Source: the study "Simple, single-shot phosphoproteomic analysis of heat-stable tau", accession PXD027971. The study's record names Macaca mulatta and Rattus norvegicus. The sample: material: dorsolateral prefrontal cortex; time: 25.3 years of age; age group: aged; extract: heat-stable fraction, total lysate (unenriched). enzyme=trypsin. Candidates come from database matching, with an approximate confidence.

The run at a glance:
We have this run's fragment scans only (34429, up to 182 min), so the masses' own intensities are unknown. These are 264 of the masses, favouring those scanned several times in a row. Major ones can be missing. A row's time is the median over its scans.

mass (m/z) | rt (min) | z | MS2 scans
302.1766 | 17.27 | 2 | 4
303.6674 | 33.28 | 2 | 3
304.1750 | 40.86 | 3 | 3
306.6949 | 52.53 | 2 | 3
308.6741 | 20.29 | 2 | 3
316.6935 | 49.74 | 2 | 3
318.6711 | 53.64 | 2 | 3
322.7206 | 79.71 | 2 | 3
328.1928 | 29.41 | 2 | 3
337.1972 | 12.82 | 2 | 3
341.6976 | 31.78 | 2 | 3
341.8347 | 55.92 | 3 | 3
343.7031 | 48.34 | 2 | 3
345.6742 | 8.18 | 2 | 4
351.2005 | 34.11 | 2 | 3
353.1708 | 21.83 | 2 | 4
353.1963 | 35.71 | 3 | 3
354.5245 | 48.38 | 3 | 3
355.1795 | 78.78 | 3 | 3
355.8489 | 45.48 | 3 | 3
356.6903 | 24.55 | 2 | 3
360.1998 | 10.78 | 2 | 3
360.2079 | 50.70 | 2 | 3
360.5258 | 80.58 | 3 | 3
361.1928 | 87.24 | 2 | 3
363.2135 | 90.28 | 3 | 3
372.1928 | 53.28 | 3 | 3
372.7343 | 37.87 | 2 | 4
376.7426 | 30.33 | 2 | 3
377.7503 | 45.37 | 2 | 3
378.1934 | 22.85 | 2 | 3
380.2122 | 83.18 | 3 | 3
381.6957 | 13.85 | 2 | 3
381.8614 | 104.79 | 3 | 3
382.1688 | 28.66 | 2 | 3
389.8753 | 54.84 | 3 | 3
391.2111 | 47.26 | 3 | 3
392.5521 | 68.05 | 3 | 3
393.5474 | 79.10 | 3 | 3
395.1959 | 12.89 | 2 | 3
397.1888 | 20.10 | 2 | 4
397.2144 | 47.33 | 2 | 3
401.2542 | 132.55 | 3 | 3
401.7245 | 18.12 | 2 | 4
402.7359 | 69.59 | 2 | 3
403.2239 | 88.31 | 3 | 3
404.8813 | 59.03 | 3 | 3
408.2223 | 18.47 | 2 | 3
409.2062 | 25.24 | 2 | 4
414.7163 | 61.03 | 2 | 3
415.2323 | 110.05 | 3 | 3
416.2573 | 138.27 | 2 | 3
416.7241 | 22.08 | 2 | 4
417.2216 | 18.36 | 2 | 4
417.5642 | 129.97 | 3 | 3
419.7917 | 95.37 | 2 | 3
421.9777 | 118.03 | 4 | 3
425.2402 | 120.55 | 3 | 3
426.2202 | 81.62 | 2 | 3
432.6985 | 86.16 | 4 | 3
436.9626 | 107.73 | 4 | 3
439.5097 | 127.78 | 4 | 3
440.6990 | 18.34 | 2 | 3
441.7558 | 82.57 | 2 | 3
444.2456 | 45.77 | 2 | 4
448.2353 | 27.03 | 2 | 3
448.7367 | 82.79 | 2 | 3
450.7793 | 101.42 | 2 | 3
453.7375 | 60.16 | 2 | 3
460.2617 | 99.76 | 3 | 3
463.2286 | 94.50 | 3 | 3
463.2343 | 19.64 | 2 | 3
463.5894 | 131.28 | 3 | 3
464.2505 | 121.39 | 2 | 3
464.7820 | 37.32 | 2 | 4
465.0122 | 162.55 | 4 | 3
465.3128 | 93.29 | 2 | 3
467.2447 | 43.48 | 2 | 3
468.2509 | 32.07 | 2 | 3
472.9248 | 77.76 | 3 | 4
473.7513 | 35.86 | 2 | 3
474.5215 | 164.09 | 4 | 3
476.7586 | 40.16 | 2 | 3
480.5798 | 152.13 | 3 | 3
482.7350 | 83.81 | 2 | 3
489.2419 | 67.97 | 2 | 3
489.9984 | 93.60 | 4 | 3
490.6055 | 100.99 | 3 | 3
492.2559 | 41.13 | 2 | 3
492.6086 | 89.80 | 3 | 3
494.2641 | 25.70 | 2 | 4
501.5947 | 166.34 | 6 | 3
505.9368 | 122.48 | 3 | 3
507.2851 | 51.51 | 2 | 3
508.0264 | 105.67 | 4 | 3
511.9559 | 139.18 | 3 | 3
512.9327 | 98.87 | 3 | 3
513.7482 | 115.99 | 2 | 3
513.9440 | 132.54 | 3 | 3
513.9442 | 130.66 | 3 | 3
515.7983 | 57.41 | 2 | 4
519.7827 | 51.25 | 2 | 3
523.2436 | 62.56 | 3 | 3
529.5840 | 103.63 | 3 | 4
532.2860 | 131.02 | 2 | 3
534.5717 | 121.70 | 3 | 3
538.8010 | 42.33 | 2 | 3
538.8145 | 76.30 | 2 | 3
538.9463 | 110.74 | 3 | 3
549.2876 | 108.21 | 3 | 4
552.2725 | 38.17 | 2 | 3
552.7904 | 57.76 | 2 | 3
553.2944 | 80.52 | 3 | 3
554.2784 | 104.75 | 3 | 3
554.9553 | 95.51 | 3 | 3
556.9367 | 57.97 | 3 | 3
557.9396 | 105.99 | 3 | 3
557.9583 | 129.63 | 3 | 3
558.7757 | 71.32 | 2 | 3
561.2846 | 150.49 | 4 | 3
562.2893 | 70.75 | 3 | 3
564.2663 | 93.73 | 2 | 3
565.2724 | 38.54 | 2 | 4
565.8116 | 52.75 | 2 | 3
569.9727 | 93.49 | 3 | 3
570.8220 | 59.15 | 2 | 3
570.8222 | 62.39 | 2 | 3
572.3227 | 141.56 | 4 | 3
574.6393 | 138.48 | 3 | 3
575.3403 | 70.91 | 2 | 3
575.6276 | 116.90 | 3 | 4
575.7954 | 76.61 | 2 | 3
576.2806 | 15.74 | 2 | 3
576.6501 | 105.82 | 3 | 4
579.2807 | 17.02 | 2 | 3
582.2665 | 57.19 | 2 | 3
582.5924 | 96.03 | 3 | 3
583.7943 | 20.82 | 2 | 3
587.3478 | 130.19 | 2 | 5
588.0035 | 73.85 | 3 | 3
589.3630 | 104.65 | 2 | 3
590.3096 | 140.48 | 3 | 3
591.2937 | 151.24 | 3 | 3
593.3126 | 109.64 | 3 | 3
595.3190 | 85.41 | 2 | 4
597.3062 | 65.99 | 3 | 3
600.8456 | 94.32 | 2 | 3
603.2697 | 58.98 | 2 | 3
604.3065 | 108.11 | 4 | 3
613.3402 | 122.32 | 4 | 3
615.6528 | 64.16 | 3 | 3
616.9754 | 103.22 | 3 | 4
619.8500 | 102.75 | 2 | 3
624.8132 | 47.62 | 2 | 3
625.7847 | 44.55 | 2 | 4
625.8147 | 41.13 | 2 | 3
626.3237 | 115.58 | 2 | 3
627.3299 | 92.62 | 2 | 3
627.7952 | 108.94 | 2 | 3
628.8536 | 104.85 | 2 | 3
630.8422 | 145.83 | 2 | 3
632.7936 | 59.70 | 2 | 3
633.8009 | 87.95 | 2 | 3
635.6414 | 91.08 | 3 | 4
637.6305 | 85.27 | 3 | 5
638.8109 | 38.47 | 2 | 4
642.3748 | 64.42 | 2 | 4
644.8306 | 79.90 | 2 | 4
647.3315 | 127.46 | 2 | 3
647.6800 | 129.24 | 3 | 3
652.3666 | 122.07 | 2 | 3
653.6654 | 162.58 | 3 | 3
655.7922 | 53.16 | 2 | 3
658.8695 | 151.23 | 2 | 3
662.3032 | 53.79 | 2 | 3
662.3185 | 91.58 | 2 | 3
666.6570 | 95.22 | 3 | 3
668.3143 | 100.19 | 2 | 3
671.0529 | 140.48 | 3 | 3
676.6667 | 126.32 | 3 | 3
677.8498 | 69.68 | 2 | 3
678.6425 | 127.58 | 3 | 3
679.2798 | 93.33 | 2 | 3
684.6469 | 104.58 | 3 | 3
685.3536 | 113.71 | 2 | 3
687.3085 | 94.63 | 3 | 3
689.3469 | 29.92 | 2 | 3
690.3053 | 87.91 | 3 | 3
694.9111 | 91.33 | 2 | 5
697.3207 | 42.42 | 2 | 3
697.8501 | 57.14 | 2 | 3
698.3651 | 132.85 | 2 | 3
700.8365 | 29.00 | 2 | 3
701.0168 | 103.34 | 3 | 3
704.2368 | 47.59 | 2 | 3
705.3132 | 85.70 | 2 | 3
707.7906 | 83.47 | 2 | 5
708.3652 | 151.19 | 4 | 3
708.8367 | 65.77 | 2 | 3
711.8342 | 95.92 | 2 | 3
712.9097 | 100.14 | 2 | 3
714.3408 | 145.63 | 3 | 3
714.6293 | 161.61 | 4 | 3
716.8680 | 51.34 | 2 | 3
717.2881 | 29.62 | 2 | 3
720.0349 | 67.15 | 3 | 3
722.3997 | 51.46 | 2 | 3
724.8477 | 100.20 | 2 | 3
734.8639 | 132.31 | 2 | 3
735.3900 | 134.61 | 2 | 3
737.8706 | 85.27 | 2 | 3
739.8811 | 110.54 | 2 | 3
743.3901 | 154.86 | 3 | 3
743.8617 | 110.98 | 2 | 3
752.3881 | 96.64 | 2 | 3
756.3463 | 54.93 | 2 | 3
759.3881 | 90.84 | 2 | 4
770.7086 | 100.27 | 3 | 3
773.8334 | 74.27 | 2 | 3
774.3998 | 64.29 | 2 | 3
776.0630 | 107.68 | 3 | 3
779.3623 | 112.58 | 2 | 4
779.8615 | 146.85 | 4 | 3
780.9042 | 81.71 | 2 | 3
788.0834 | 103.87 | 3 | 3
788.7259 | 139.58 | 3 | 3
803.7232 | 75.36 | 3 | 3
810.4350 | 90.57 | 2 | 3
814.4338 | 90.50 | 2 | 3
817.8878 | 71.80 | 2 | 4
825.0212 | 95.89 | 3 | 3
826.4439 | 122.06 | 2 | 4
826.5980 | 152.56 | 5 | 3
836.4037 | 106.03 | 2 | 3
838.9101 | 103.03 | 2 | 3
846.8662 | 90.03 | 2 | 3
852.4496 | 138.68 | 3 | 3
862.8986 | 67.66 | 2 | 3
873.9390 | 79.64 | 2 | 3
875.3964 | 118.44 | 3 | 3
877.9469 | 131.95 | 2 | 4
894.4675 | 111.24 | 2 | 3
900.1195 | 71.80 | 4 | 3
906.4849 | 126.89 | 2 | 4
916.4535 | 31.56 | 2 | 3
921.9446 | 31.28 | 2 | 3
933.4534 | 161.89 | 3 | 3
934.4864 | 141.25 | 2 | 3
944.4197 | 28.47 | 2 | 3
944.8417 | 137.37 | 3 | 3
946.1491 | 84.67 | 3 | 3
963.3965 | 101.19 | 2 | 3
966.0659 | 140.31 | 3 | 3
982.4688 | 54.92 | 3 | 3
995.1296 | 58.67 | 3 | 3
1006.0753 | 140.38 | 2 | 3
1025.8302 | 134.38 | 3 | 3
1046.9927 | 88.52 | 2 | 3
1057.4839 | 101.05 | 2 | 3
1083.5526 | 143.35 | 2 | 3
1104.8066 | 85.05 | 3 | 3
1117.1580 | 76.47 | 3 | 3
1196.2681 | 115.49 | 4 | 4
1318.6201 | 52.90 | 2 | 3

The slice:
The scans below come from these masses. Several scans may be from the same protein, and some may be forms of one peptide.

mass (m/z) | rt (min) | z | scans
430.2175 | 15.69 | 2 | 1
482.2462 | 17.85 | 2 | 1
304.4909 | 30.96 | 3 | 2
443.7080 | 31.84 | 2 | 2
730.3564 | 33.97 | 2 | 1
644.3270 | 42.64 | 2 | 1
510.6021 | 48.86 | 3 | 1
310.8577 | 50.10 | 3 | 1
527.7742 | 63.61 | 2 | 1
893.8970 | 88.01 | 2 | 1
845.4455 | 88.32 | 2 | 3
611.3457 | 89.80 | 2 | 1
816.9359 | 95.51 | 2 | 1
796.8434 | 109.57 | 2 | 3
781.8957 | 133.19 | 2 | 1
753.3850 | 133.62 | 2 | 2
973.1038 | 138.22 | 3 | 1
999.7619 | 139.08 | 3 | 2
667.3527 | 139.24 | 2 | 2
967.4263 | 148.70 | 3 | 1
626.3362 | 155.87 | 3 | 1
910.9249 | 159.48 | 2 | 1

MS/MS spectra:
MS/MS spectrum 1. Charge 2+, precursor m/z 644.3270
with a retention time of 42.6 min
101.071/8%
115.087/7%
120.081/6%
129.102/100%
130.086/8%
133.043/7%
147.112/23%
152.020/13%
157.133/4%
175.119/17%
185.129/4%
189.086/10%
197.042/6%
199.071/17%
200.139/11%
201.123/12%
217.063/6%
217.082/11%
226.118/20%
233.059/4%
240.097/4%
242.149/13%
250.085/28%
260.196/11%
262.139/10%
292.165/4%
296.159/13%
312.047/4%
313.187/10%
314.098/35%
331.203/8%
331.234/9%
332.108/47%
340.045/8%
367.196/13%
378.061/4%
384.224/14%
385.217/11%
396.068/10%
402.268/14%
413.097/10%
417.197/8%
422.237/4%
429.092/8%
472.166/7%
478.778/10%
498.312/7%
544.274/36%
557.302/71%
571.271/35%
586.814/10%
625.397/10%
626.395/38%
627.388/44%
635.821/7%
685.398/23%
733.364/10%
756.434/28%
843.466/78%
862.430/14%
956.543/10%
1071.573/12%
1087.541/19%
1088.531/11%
Ranking:
#1 DTDISAKPEGVR (prob. 90%)
Identified fragments:
- y(8)+, 843.47
- y(5)+, 557.30
- b(3)+, 332.11
- b(3)-H2O+, 314.10
- y(7)+, 756.43
- y(6)+, 685.40
- b(2)-H2O+, 199.07
- y(1)+, 175.12
- int(SAKP), 384.22
- y(10)+, 1071.57
- b(2)+, 217.08
- a(2)+, 189.09
- y(9)+, 956.54
- y(9)++, 478.78
- y(11)++, 586.81
- int(TDIS), 417.20
- p-NH3++, 635.82
- y(8)++, 422.24

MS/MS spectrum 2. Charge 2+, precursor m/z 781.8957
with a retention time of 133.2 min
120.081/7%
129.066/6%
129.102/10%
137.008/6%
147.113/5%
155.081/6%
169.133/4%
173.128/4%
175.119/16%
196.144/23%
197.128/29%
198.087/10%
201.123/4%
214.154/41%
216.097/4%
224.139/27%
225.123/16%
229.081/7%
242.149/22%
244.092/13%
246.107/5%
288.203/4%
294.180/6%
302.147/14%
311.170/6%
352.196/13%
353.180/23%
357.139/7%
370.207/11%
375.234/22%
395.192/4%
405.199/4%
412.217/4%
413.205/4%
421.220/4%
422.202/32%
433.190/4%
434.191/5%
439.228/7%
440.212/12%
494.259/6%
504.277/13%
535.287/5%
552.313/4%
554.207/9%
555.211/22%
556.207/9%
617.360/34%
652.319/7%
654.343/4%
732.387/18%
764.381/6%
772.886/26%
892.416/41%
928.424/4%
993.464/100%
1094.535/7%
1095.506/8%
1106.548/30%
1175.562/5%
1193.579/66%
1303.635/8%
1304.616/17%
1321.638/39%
Ranking:
#1 QLQSLTC(+57.02)DLESLR (prob. 99%)
Identified fragments:
- y(8)+, 993.46
- y(10)+, 1193.58
- y(7)+, 892.42
- a(2)+, 214.15
- y(11)+, 1321.64
- y(5)+, 617.36
- y(9)+, 1106.55
- b(2)-H2O+, 224.14
- p-H2O++, 772.89
- b(3)-NH3+, 353.18
- b(2)+, 242.15
- y(3)+, 375.23
- y(6)+, 732.39
- y(11)-NH3+, 1304.62
- b(2)-NH3+, 225.12
- y(1)+, 175.12
- y(4)+, 504.28
- b(3)-H2O+, 352.20
- b(4)-NH3+, 440.21
- b(3)+, 370.21
- int(QS-H2O), 198.09
- y(11)-H2O+, 1303.64
- b(4)-H2O+, 439.23
- y(11)-H2O++, 652.32
- y(10)-H2O+, 1175.56
- int(QS), 216.10
- b(6)-NH3+, 654.34
- int(SL-CO), 173.13
- int(SL), 201.12
- y(2)+, 288.20
- b(5)-H2O+, 552.31
- b(8)-H2O+, 928.42

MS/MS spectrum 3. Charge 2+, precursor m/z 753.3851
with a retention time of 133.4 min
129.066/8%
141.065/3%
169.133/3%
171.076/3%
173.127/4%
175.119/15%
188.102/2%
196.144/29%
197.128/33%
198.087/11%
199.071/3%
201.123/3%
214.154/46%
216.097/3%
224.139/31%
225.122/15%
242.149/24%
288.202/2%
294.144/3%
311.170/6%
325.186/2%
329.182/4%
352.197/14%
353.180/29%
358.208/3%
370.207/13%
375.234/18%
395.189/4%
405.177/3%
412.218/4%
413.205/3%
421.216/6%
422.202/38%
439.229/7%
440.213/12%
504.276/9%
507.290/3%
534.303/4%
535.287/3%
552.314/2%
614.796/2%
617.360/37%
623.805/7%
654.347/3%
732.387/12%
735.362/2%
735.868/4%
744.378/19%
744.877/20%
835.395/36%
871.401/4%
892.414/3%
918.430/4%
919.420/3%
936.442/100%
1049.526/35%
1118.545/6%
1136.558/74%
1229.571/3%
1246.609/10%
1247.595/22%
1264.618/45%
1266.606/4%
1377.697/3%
Relative to scan 2, the neutral mass is about 57.02 Da lighter. The peaks in common include that scan's b(2)+, b(3)+, y(1)+, y(2)+, y(3)+, y(4)+, y(5)+ and y(6)+. Moved by the same mass: scan 2's y(7)+ to 835.40, y(8)+ to 936.44, y(9)+ to 1049.53, y(10)+ to 1136.56, y(11)+ to 1264.62.
Ranking:
#1 QLQSLTCDLESLR (prob. 99%)
Identified fragments:
- y(8)+, 936.44
- y(10)+, 1136.56
- a(2)+, 214.15
- y(11)+, 1264.62
- y(5)+, 617.36
- y(7)+, 835.40
- y(9)+, 1049.53
- b(2)-H2O+, 224.14
- b(3)-NH3+, 353.18
- b(2)+, 242.15
- y(11)-NH3+, 1247.60
- p-H2O++ isotope, 744.88
- p-H2O++, 744.38
- y(3)+, 375.23
- y(1)+, 175.12
- b(2)-NH3+, 225.12
- b(3)-H2O+, 352.20
- b(3)+, 370.21
- y(6)+, 732.39
- b(4)-NH3+, 440.21
- int(QS-H2O), 198.09
- y(11)-H2O+, 1246.61
- y(4)+, 504.28
- b(4)-H2O+, 439.23
- y(11)-H2O++, 623.81
- int(LQS-H2O), 311.17
- y(10)-H2O+, 1118.55
- int(LQS), 329.18
- int(SL-CO), 173.13
- b(8)-H2O+, 871.40
- y(8)-H2O+, 918.43
- int(QS), 216.10
- int(SLTC), 405.18
- y(8)-NH3+, 919.42
- y(3)-NH3+, 358.21
- y(12)+, 1377.70
- b(6)-NH3+, 654.35
- int(SL), 201.12
- y(2)+, 288.20
- b(5)-H2O+, 552.31
- int(QS-CO), 188.10

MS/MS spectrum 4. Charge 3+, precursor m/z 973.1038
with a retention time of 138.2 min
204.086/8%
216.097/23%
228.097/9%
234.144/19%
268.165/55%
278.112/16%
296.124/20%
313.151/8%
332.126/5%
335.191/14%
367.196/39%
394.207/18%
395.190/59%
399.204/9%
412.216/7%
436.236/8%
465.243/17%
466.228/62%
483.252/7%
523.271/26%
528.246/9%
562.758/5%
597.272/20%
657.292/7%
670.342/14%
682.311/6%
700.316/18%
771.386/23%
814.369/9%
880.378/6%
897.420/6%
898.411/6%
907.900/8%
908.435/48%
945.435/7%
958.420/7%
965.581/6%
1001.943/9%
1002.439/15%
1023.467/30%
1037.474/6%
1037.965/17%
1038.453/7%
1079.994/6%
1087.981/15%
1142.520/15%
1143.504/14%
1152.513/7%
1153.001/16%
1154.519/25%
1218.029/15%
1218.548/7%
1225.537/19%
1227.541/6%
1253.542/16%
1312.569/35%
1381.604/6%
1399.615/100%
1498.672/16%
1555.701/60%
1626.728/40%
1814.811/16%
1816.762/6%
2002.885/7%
Ranking:
#1 QSPVAMETASTGMAGVSSAMDHTFSTTSK (prob. 99%)
Identified fragments:
- y(13)+, 1399.62
- b(5)-NH3+, 466.23
- y(15)+, 1555.70
- b(4)-NH3+, 395.19
- int(PVA), 268.17
- y(8)+, 908.44
- y(16)+, 1626.73
- y(12)+, 1312.57
- y(9)+, 1023.47
- y(5)+, 523.27
- y(10)+, 1154.52
- y(7)+, 771.39
- b(2)+, 216.10
- b(3)-NH3+, 296.12
- b(6)-NH3+, 597.27
- y(2)+, 234.14
- y(11)+, 1225.54
- y(13)++, 700.32
- b(4)-H2O+, 394.21
- b(5)-H2O+, 465.24
- y(25)++, 1253.54
- y(18)+, 1814.81
- y(14)+, 1498.67
- b(12)-H2O+, 1142.52
- y(24)++, 1218.03
- y(22)++, 1087.98
- b(10)+, 1002.44
- y(3)+, 335.19
- y(6)+, 670.34
- b(12)-NH3+, 1143.50
- y(20)++, 1001.94
- int(PVAME), 528.25
- int(PVAM), 399.20
- y(18)++, 907.90
- b(3)+, 313.15
- y(4)+, 436.24
- b(4)+, 412.22
- b(5)+, 483.25
- y(19)++, 958.42
- y(23)++, 1152.51
- y(20)+, 2002.89
- y(13)-H2O+, 1381.60
- b(9)-NH3+, 898.41
- y(21)++, 1037.47
- b(9)-H2O+, 897.42
- int(AME), 332.13

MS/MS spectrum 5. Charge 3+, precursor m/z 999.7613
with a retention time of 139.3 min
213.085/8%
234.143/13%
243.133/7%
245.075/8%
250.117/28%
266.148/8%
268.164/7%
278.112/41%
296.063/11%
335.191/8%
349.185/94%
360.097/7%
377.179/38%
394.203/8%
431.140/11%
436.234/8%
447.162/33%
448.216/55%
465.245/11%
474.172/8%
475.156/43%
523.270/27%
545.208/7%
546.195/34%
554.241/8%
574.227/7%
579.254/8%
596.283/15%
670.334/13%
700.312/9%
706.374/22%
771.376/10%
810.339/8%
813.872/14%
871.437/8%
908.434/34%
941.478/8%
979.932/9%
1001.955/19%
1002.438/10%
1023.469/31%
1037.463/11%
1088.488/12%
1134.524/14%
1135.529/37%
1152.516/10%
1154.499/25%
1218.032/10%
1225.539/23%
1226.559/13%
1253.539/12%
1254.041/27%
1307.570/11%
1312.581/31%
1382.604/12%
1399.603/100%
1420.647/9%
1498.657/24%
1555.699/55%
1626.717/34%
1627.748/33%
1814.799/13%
Against scan 4, the neutral mass is about 79.97 Da heavier. The peaks in common include scan 4's y(15)+, y(16)+, y(18)+, y(20)++, y(21)++, y(23)++, y(24)++ and y(25)++. Moved by the same mass: that scan's b(2)+ to 296.06.
Ranking:
#1 QS(+79.97)PVAMETASTGMAGVSSAMDHTFSTTSK (prob. 99%)
Identified fragments:
- y(13)+, 1399.60
- y(15)+, 1555.70
- b(4)-NH3+, 475.16
- y(16)+, 1626.72
- y(8)+, 908.43
- b(5)-NH3+, 546.20
- y(12)+, 1312.58
- y(9)+, 1023.47
- y(25)++ isotope, 1254.04
- y(5)+, 523.27
- y(10)+, 1154.50
- y(14)+, 1498.66
- y(11)+, 1225.54
- y(20)++, 1001.96
- b(6)-H3PO4+, 596.28
- y(16)++, 813.87
- y(18)+, 1814.80
- y(2)+, 234.14
- y(6)+, 670.33
- y(13)-NH3+, 1382.60
- y(25)++, 1253.54
- y(21)++, 1037.46
- b(2)+, 296.06
- b(5)-H3PO4+, 465.25
- y(23)++, 1152.52
- y(24)++, 1218.03
- y(7)+, 771.38
- y(13)++, 700.31
- b(4)-H2O+, 474.17
- y(3)+, 335.19
- b(4)-H3PO4+, 394.20
- y(4)+, 436.23
- b(5)-H2O+, 545.21
- int(PVA), 268.16

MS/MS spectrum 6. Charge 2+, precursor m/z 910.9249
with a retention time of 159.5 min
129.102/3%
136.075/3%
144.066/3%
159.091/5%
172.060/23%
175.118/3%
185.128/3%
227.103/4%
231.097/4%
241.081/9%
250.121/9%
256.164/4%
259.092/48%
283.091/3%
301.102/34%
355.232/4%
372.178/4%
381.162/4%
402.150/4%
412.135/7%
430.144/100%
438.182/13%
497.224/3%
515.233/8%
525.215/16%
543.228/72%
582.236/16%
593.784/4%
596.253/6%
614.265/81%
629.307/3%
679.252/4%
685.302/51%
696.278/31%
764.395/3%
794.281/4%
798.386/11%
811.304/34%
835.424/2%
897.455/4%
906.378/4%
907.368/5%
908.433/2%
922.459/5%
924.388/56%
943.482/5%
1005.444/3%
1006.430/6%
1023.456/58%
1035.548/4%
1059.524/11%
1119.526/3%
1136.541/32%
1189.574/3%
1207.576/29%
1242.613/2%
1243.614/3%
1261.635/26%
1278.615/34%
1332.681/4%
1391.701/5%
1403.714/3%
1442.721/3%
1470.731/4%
Ranking: unknown
Several fragments fit a peptide of similar m/z: RLSLESEGAGEGAAAAPELSALEEAFR (3+), giving y(1)+ 175.12, y(6)+ 764.40, y(8)+ 922.46, b(9)+ 943.48, y(9)+ 1035.55, y(11)+ 1261.64, y(12)+ 1332.68, y(13)+ 1403.71

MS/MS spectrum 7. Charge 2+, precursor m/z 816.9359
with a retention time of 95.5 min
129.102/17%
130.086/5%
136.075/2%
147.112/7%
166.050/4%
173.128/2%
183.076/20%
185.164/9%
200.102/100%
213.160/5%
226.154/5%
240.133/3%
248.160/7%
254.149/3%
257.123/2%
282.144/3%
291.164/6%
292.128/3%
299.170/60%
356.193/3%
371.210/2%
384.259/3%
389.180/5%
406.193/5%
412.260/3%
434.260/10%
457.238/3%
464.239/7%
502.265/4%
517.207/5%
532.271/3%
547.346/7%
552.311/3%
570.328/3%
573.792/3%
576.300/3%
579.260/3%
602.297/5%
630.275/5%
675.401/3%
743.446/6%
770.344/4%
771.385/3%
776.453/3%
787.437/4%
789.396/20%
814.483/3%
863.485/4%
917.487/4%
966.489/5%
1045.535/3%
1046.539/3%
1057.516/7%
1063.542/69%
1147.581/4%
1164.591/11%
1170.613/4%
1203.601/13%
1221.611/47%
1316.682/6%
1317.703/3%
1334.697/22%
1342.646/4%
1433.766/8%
Ranking:
#1 AQVIGTPCSTQISSLK (prob. 99%)
Identified fragments:
- b(2)+, 200.10
- y(10)+, 1063.54
- b(3)+, 299.17
- y(12)+, 1221.61
- y(13)+, 1334.70
- b(2)-NH3+, 183.08
- y(1)-H2O+, 129.10
- y(12)-H2O+, 1203.60
- y(11)+, 1164.59
- y(4)+, 434.26
- int(VI-CO), 185.16
- y(14)+, 1433.77
- y(1)+, 147.11
- y(5)+, 547.35
- y(13)-H2O+, 1316.68
- int(VI), 213.16
- y(1)-NH3+, 130.09
- int(PCSTQ), 517.21
- y(12)-H2O++, 602.30
- y(9)+, 966.49
- y(8)+, 863.49
- y(10)-H2O+ isotope, 1046.54
- y(10)++, 532.27
- b(4)+, 412.26
- b(6)-H2O+, 552.31
- y(10)-H2O+, 1045.54
- y(11)-H2O++, 573.79
- y(7)+, 776.45
- b(6)+, 570.33
- y(6)+, 675.40
- b(3)-NH3+, 282.14
- a(4)+, 384.26

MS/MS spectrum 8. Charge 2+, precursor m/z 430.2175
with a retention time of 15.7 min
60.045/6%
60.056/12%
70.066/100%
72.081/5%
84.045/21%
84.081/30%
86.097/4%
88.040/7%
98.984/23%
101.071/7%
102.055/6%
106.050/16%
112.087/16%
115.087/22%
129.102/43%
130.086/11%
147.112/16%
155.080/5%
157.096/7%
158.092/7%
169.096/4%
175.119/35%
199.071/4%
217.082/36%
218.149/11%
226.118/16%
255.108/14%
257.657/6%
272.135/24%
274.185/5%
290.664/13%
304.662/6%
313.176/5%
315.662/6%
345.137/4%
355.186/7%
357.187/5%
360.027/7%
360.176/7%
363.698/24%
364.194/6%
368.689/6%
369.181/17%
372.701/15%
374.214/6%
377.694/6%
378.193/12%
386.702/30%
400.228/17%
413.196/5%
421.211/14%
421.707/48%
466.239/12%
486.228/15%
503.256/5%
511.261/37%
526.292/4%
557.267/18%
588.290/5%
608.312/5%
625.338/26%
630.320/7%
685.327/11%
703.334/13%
Ranking:
#1 DRKPQES (prob. 35%)
#2 PAWMAQR (prob. 10%)
#3 VQEEAQR (prob. 5%)
More than one sequence is compatible with the scan.
Identified fragments (first sequence):
- immonium P, 70.07
- p-NH3++, 421.71
- y(2)-H2O+, 217.08
- immonium K-NH3, 84.08
- b(5)+, 625.34
- y(6)-H2O++, 363.70
- b(2)+, 272.14
- immonium E-H2O, 84.05
- b(6)-NH3++, 369.18
- b(3)+, 400.23
- y(1)+, 106.05
- immonium R-NH3, 112.09
- int(PQ), 226.12
- y(6)++, 372.70
- b(2)-NH3+, 255.11
- p-H2O++, 421.21
- a(1)+, 88.04
- immonium Q, 101.07
- y(6)-NH3++, 364.19
- immonium S, 60.05
- b(6)++, 377.69
- b(6)-H2O++, 368.69
- b(5)-NH3++, 304.66
- immonium E, 102.06
- b(5)-NH3+, 608.31
- b(5)++, 313.18
- y(5)+, 588.29
- y(3)-H2O+, 345.14

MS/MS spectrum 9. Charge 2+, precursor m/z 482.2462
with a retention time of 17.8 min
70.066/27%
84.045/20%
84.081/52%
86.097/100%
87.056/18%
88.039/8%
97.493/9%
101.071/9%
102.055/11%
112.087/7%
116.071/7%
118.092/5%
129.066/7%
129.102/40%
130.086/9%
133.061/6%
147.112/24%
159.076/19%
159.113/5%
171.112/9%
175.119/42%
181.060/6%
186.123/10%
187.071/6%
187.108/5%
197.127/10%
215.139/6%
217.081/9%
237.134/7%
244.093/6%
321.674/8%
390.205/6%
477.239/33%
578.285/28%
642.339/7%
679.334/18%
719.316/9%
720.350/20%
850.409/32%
Ranking:
#1 IGNTTSSQR (prob. 99%)
Identified fragments:
- immonium L/I, 86.10
- y(1)+, 175.12
- y(4)+, 477.24
- y(5)+, 578.29
- immonium Q-NH3, 84.05
- immonium N, 87.06
- y(6)+, 679.33
- b(2)+, 171.11
- immonium Q, 101.07
- immonium R-NH3, 112.09
- y(3)+, 390.21

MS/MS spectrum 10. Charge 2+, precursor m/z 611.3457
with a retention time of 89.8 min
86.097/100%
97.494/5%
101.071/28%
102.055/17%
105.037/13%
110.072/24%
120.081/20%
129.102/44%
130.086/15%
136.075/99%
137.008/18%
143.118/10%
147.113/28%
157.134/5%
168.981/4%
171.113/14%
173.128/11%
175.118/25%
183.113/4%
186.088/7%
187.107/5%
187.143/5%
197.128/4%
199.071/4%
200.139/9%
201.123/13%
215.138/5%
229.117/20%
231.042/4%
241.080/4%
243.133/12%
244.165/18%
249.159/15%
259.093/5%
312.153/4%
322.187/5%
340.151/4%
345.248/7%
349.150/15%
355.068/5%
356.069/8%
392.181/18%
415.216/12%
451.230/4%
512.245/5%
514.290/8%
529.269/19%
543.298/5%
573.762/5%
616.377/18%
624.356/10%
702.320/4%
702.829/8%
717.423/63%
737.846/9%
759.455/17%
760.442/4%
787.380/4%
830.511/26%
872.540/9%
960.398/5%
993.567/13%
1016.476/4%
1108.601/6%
Ranking:
#1 LDYITAEIKR (prob. 99%)
Identified fragments:
- immonium L/I, 86.10
- immonium Y, 136.08
- y(6)+, 717.42
- y(7)+, 830.51
- y(1)+, 175.12
- b(2)+, 229.12
- b(3)+, 392.18
- y(5)+, 616.38
- immonium E, 102.06
- y(8)+, 993.57
- a(2)+, 201.12
- int(EI), 243.13
- int(ITAE), 415.22
- y(9)+, 1108.60
- int(IT), 215.14
- int(IT-CO), 187.14
- int(IT-H2O), 197.13
Probably mixed in: YGQISEVVVVK (2+), giving y(1)+ 147.11, y(3)+ 345.25, b(3)+ 349.15, y(7)+ 759.46, y(8)+ 872.54

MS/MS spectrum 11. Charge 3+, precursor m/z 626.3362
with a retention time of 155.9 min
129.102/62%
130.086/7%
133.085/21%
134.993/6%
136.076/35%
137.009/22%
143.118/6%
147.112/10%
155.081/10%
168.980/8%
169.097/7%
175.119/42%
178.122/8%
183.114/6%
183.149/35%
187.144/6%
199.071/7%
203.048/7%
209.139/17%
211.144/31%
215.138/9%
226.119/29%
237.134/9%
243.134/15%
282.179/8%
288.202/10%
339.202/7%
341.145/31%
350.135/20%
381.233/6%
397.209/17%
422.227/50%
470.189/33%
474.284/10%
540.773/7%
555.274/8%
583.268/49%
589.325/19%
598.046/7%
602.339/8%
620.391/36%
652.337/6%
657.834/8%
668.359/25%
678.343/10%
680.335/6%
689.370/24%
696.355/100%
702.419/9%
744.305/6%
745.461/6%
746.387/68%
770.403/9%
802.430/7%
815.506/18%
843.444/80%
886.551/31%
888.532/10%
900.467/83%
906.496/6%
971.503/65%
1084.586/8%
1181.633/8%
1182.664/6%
Ranking:
#1 PQDELLPLAGPGSQWLR (prob. 99%)
Identified fragments:
- b(6)+, 696.36
- y(8)+, 900.47
- y(7)+, 843.44
- y(6)+, 746.39
- y(9)+, 971.50
- y(7)++, 422.23
- b(5)+, 583.27
- y(1)+, 175.12
- int(LP-CO), 183.15
- b(4)+, 470.19
- b(3)+, 341.15
- int(LP), 211.14
- b(2)+, 226.12
- a(6)+, 668.36
- y(5)+, 689.37
- int(EL), 243.13
- y(2)+, 288.20
- b(6)-H2O+, 678.34
- y(3)+, 474.28
- int(GP), 155.08
- int(EL-CO), 215.14
- a(5)+, 555.27
- int(PLA), 282.18
- y(11)+, 1181.63
- y(4)+, 602.34
- y(10)+, 1084.59
- int(PLAG), 339.20
- b(8)+, 906.50

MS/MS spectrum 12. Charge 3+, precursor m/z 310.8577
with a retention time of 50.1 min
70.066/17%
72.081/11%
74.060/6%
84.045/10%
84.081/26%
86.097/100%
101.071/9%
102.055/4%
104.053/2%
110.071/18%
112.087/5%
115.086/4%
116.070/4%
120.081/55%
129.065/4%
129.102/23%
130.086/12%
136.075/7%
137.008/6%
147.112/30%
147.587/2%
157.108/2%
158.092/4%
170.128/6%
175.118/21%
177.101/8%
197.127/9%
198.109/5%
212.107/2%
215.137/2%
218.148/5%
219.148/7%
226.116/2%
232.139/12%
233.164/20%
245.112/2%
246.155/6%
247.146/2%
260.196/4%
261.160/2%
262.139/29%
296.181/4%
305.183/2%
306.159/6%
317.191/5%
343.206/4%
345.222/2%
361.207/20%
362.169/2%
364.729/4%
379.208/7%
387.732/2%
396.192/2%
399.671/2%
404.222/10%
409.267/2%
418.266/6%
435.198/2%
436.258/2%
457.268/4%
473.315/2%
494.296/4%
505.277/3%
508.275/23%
Ranking:
#1 RRITSAAR (prob. 99%)
Identified fragments:
- immonium L/I, 86.10
- y(1)+, 175.12
- y(4)+, 404.22
- y(2)+, 246.16
- immonium T, 74.06
- immonium R-NH3, 112.09
- y(3)+, 317.19
- b(2)-NH3+, 296.18
- y(1)-NH3+, 158.09
- b(6)++, 343.21
- y(5)+, 505.28
- b(3)-NH3+, 409.27
- p-NH3+++, 305.18
- y(7)++, 387.73
- b(2)++, 157.11

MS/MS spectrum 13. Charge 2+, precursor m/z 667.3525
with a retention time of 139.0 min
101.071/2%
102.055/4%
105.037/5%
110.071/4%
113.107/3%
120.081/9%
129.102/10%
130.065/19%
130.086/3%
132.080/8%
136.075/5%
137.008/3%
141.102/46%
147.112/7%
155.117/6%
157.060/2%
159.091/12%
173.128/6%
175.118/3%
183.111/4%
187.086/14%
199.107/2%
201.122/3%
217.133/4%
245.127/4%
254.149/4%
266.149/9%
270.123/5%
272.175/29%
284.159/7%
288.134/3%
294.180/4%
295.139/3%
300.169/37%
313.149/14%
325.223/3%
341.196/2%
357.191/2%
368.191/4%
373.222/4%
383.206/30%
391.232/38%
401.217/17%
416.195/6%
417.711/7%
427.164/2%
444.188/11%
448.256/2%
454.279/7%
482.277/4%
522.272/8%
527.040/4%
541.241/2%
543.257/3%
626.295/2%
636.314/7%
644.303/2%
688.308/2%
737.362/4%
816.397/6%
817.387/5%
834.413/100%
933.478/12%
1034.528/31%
Ranking:
#1 LWTVPTNMPFK (prob. 99%)
Identified fragments:
- y(7)+, 834.41
- y(3)+, 391.23
- b(2)+, 300.17
- y(9)+, 1034.53
- b(3)-H2O+, 383.21
- a(2)+, 272.18
- b(3)+, 401.22
- int(PTN), 313.15
- y(8)+, 933.48
- immonium W, 159.09
- int(PTNM), 444.19
- y(1)-H2O+, 129.10
- immonium F, 120.08
- y(4)+, 522.27
- y(7)++, 417.71
- y(1)+, 147.11
- y(5)+, 636.31
- int(TV-CO), 173.13
- y(7)-H2O+, 816.40
- y(7)-NH3+, 817.39
- int(WT-H2O), 270.12
- int(PF), 245.13
- y(6)+, 737.36
- b(4)-H2O+, 482.28
- int(TV-H2O), 183.11
- y(2)+, 294.18
- int(PF-CO), 217.13
- a(3)+, 373.22
- y(1)-NH3+, 130.09
- int(WT), 288.13
- int(PTN-H2O), 295.14
- int(TV), 201.12
- int(PT), 199.11
- int(PTNMP), 541.24
- int(PTNMPF), 688.31

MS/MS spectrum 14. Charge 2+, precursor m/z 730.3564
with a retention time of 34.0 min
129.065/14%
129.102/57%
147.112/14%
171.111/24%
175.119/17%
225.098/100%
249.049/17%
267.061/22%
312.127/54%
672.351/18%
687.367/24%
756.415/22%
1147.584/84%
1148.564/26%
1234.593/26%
Ranking:
#1 SHSPSTSQSGSQLR as its M+1 isotope (prob. 60%)
Identified fragments:
- b(2)+, 225.10
- y(11)+, 1147.58
- b(3)+, 312.13
- y(12)+, 1234.59
- y(1)+, 175.12

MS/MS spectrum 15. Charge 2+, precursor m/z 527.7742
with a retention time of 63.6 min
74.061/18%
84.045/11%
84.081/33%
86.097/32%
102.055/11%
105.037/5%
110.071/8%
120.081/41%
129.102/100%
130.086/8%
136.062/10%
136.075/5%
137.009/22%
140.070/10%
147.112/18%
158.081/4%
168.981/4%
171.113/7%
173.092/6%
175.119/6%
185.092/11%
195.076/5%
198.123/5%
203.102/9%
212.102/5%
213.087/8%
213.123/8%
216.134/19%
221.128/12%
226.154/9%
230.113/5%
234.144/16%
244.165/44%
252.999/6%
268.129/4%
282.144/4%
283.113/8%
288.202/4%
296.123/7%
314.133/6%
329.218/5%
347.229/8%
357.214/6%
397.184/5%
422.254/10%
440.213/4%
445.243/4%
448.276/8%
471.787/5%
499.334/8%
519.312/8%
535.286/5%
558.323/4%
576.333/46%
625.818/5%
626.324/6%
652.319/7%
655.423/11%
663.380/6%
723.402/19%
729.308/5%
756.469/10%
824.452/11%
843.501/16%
Ranking:
#1 ETTFGATLSK (prob. 99%)
Identified fragments:
- y(1)-H2O+, 129.10
- y(6)+, 576.33
- immonium F, 120.08
- immonium K-NH3, 84.08
- immonium L/I, 86.10
- y(2)-H2O+, 216.13
- y(7)+, 723.40
- immonium T, 74.06
- y(1)+, 147.11
- y(2)+, 234.14
- immonium E-H2O, 84.05
- a(1)+, 102.06
- y(8)+, 824.45
- a(2)+, 203.10
- b(2)-H2O+, 213.09
- y(1)-NH3+, 130.09
- y(5)+, 519.31
- y(4)+, 448.28
- y(3)+, 347.23
- b(3)-H2O+, 314.13
- y(3)-H2O+, 329.22
- int(GAT-H2O), 212.10
- int(GAT), 230.11
- y(6)-H2O+, 558.32

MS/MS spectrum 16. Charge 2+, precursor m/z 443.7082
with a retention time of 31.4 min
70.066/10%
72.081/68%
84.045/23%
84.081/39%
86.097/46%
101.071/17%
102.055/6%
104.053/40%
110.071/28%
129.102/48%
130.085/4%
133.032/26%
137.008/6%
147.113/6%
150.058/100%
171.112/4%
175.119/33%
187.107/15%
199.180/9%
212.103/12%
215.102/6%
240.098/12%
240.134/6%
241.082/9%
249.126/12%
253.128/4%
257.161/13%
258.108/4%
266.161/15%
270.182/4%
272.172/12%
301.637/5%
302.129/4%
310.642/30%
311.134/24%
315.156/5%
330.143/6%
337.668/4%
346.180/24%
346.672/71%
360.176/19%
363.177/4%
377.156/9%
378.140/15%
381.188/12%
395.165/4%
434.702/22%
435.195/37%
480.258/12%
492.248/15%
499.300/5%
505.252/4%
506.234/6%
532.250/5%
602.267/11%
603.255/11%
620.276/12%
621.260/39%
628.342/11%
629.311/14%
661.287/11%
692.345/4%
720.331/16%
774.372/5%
Ranking:
#1 QEHKDVM (prob. 95%)
Identified fragments:
- y(1)+, 150.06
- immonium V, 72.08
- immonium M, 104.05
- immonium K-NH3, 84.08
- b(5)-NH3+, 621.26
- p-NH3++, 435.20
- b(5)-H2O++, 310.64
- immonium H, 110.07
- b(5)-NH3++, 311.13
- immonium E-H2O, 84.05
- p-H2O++, 434.70
- b(6)-H2O++, 360.18
- a(1)+, 101.07
- b(6)-NH3+, 720.33
- int(HK), 266.16
- int(DV-CO), 187.11
- b(3)-NH3+, 378.14
- y(4)+, 492.25
- y(5)+, 629.31
- b(2)-H2O+, 240.10
- y(2)+, 249.13
- b(5)-H2O+, 620.28
- int(HKDV), 480.26
- int(HKD), 381.19
- b(2)-NH3+, 241.08
- b(3)-H2O+, 377.16
- int(DV), 215.10
- immonium E, 102.06
- b(4)-NH3+, 506.23
- y(5)++, 315.16
- b(2)+, 258.11
- b(3)+, 395.17
- b(4)-H2O+, 505.25
- b(4)-H2O++, 253.13

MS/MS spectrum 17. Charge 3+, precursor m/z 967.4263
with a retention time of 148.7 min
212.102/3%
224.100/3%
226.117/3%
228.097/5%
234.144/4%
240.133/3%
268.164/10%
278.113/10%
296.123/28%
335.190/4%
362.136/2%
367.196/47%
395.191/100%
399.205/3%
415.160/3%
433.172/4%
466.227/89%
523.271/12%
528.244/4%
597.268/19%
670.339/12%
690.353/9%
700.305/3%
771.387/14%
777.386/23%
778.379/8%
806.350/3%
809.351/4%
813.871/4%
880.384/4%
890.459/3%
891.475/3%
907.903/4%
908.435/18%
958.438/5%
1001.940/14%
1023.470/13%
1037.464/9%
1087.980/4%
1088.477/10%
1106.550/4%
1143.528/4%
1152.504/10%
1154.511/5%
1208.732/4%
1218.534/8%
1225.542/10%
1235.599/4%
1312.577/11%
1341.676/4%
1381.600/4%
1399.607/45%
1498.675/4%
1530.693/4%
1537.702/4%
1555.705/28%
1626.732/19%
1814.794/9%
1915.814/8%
Compared with scan 4, the neutral mass is about 17.03 Da lighter. Shared peaks include scan 4's y(15)+, y(16)+, y(18)+, y(18)++, y(20)++, y(21)++, y(22)++ and y(23)++. Moved by the same mass: that scan's b(3)+ to 296.12, b(4)+ to 395.19, b(5)+ to 466.23.
Ranking:
#1 (-17.03)-QSPVAMETASTGMAGVSSAMDHTFSTTSK (prob. 99%)
Identified fragments:
- b(4)+, 395.19
- b(5)+, 466.23
- a(4)+, 367.20
- y(13)+, 1399.61
- b(3)+, 296.12
- y(15)+, 1555.71
- b(6)+, 597.27
- y(16)+, 1626.73
- y(8)+, 908.44
- y(7)+, 771.39
- y(20)++, 1001.94
- y(9)+, 1023.47
- y(6)+, 670.34
- y(5)+, 523.27
- y(12)+, 1312.58
- y(11)+, 1225.54
- b(3)-H2O+, 278.11
- int(PVA), 268.16
- y(22)++ isotope, 1088.48
- y(23)++, 1152.50
- y(18)+, 1814.79
- y(21)++, 1037.46
- y(10)+, 1154.51
- y(14)+, 1498.68
- y(22)++, 1087.98
- y(3)+, 335.19
- y(2)+, 234.14
- int(PVAME), 528.24
- int(AMET), 433.17
- b(8)-H2O+, 809.35
- y(13)-H2O+, 1381.60
- y(18)++, 907.90
- y(15)-H2O+, 1537.70
- y(16)++, 813.87
- b(9)-H2O+, 880.38
- y(13)++, 700.31
- int(PVAM), 399.21
- int(MET), 362.14

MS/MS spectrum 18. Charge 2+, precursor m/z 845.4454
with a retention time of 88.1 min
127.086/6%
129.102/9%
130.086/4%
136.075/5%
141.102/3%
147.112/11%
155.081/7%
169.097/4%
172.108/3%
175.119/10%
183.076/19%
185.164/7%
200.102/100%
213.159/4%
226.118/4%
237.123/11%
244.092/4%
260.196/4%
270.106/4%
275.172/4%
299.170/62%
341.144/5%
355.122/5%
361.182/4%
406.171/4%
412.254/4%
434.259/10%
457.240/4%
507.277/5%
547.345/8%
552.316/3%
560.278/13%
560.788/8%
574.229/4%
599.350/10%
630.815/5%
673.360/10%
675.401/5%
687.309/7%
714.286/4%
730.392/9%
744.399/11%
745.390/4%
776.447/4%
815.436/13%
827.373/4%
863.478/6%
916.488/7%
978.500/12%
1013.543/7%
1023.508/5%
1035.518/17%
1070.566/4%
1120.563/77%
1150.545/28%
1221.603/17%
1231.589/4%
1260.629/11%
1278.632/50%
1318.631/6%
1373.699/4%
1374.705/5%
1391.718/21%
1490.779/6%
Compared with scan 7, the neutral mass is about 57.02 Da heavier. Recurring here: that scan's b(3)+, b(4)+, y(1)+, y(4)+, y(5)+, y(6)+, y(7)+ and y(8)+. Shifted by that mass, divided by the ion's charge: scan 7's y(9)+ to 1023.51, y(10)+ to 1120.56, y(10)++ to 560.79, y(11)+ to 1221.60, y(12)+ to 1278.63.
Ranking:
#1 AQVIGTPC(+57.02)STQISSLK (prob. 99%)
Identified fragments:
- b(2)+, 200.10
- y(10)+, 1120.56
- b(3)+, 299.17
- y(12)+, 1278.63
- y(13)+, 1391.72
- b(2)-NH3+, 183.08
- y(11)+, 1221.60
- y(1)+, 147.11
- y(12)-H2O+, 1260.63
- y(4)+, 434.26
- y(1)-H2O+, 129.10
- y(10)++, 560.79
- y(5)+, 547.35
- int(VI-CO), 185.16
- int(PC(+57.02)STQI), 687.31
- y(14)+, 1490.78
- y(8)+, 863.48
- y(9)+, 1023.51
- y(13)-H2O+ isotope, 1374.71
- y(6)+, 675.40
- y(12)-H2O++, 630.82
- int(VI), 213.16
- int(PC(+57.02)STQ), 574.23
- y(2)+, 260.20
- y(7)+, 776.45
- y(1)-NH3+, 130.09
- y(13)-H2O+, 1373.70
- b(4)+, 412.25
- b(6)-H2O+, 552.32
- a(2)+, 172.11

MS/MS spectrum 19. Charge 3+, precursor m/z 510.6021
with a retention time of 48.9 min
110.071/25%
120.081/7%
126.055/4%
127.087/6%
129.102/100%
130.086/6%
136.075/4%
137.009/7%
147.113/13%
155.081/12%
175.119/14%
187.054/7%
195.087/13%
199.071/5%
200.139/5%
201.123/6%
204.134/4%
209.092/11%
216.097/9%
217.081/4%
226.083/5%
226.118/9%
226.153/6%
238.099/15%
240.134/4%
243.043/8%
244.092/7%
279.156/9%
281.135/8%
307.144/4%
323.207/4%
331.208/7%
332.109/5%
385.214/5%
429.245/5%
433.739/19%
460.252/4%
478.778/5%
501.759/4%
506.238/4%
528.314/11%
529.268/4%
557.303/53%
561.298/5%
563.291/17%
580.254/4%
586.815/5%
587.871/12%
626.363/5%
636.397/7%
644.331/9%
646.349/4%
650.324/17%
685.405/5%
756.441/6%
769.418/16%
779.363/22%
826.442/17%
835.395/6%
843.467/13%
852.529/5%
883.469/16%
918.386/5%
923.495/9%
Compared with scan 1, the neutral mass is about 242.15 Da heavier. Recurring here: scan 1's y(1)+, y(5)+, y(6)+, y(7)+, y(8)+, y(9)++ and y(11)++.
Ranking:
#1 NKDTDISAKPEGVR (prob. 99%)
Identified fragments:
- y(5)+, 557.30
- y(8)-NH3+, 826.44
- y(1)+, 175.12
- y(8)+, 843.47
- b(2)-NH3+, 226.12
- y(5)++, 279.16
- y(12)++, 644.33
- y(3)+, 331.21
- y(7)+, 756.44
- int(DTD), 332.11
- y(11)++, 586.82
- y(9)++, 478.78
- y(6)+, 685.41
- y(4)+, 460.25

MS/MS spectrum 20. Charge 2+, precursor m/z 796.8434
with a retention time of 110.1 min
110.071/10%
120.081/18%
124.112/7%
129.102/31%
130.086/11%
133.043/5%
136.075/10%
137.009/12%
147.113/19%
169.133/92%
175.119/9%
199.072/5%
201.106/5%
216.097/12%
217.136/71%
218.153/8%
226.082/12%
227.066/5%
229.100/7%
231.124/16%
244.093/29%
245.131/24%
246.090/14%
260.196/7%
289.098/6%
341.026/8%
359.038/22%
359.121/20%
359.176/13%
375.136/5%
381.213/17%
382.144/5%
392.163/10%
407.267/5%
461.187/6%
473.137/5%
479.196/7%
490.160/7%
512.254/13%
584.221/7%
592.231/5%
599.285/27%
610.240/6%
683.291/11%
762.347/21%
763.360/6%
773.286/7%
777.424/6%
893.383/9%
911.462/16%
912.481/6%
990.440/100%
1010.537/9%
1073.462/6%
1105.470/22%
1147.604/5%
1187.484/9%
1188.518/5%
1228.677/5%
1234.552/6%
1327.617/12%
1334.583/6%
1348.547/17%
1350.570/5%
Ranking:
#1 LMNEDPMYSMYAK (prob. 99%)
Identified fragments:
- y(8)+, 990.44
- a(2)+, 217.14
- y(1)-H2O+, 129.10
- int(NE), 244.09
- y(5)+, 599.29
- b(2)+, 245.13
- y(9)+, 1105.47
- y(6)+, 762.35
- int(NED), 359.12
- y(1)+, 147.11
- y(3)+, 381.21
- y(11)+, 1348.55
- int(MN), 246.09
- b(3)+, 359.18
- y(4)+, 512.25
- int(NE-H2O), 226.08
- int(NE-CO), 216.10
- y(1)-NH3+, 130.09
- int(PMY), 392.16
- immonium Y, 136.08
- y(7)+, 893.38
- y(2)+, 218.15
- int(PM), 229.10
- int(MNED), 490.16
- int(PMYS), 479.20
- int(PMYSM), 610.24
- int(MYS), 382.14
- int(MNE), 375.14
- int(PM-CO), 201.11

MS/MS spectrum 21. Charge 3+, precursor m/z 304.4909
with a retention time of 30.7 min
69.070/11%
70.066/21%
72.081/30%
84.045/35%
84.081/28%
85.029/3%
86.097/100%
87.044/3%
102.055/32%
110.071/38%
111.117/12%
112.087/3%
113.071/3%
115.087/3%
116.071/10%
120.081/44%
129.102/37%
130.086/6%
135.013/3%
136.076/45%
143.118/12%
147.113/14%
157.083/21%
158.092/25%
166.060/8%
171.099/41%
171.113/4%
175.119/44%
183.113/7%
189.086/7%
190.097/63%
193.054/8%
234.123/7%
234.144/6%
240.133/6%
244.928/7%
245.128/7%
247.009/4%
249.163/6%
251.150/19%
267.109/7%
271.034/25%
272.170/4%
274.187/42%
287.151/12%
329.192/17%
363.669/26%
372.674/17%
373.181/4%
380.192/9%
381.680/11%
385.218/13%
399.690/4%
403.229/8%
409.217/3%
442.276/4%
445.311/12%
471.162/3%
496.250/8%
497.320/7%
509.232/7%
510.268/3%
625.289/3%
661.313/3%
Ranking:
#1 IHEEEVR (prob. 99%)
Identified fragments:
- immonium L/I, 86.10
- y(1)+, 175.12
- y(2)+, 274.19
- immonium H, 110.07
- immonium E-H2O, 84.05
- immonium E, 102.06
- immonium V, 72.08
- y(1)-NH3+, 158.09
- b(2)+, 251.15
- y(3)-H2O+, 385.22
- b(3)+, 380.19
- y(3)+, 403.23
- b(4)+, 509.23
- y(6)++, 399.69
- immonium R-NH3, 112.09
- y(5)+, 661.31

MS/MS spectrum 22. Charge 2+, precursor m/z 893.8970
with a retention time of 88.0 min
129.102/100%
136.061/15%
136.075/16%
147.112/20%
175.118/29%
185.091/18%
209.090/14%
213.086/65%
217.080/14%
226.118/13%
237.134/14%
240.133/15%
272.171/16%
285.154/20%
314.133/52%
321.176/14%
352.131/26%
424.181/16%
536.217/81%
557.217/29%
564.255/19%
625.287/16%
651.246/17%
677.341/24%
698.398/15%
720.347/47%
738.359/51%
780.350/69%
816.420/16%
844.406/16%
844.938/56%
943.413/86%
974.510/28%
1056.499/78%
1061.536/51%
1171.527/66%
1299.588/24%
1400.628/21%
Ranking:
#1 SSPDTQDLYCLNESSK (prob. 99%)
Identified fragments:
- y(1)-H2O+, 129.10
- y(8)+, 943.41
- y(9)+, 1056.50
- y(7)+, 780.35
- y(10)+, 1171.53
- int(PDT), 314.13
- int(PDTQD), 557.22
- y(11)+, 1299.59
- y(6)+, 677.34
- y(12)+, 1400.63
- y(1)+, 147.11
- y(5)+, 564.26
- immonium Y, 136.08
- y(3)+, 321.18

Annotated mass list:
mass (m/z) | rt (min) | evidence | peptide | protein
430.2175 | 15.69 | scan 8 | DRKPQES (only a guess) | -
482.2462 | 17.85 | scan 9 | IGNTTSSQR | LMO7
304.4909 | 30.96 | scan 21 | IHEEEVR | GFAP
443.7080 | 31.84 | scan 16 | QEHKDVM | GFAP
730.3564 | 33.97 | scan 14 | SHSPSTSQSGSQLR as its M+1 isotope (uncertain) | LMO7, if the peptide is right
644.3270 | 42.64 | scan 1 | DTDISAKPEGVR | RTN1
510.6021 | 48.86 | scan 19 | NKDTDISAKPEGVR | RTN1
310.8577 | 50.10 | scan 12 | RRITSAAR | GFAP
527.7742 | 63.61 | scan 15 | ETTFGATLSK | OMG
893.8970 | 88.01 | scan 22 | SSPDTQDLYCLNESSK | NTRK2
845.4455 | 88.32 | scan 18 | AQVIGTPC(+57.02)STQISSLK | OMG
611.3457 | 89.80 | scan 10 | LDYITAEIKR | PFDN6
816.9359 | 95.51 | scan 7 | AQVIGTPCSTQISSLK | OMG
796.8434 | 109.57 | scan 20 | LMNEDPMYSMYAK | STAM
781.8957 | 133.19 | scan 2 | QLQSLTC(+57.02)DLESLR | GFAP
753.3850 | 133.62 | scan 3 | QLQSLTCDLESLR | GFAP
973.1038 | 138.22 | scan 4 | QSPVAMETASTGMAGVSSAMDHTFSTTSK | RTN1
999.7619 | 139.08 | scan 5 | QS(+79.97)PVAMETASTGMAGVSSAMDHTFSTTSK | RTN1
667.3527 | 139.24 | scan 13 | LWTVPTNMPFK | OMG
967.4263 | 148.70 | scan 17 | (-17.03)-QSPVAMETASTGMAGVSSAMDHTFSTTSK | RTN1
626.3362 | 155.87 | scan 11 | PQDELLPLAGPGSQWLR | RTN1
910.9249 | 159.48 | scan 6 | no label | -

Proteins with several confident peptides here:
- Scans 1, 4, 5, 11, 17 and 19: 4 peptides of Reticulon (RTN1, I2CY00). These scans cover residues 7-23, 70-98 and 224-237 of its 776 residues.
- Scans 2, 3, 12, 16 and 21: 4 peptides of Glial fibrillary acidic protein (GFAP, I2CYJ9). These scans cover residues 4-11, 203-209, 288-300 and 426-432 of its 432 residues.
- Scans 7, 13, 15 and 18: 3 peptides of Oligodendrocyte-myelin glycoprotein (OMG, F7GZA4). These scans cover residues 158-168, 247-262 and 311-320 of its 440 residues.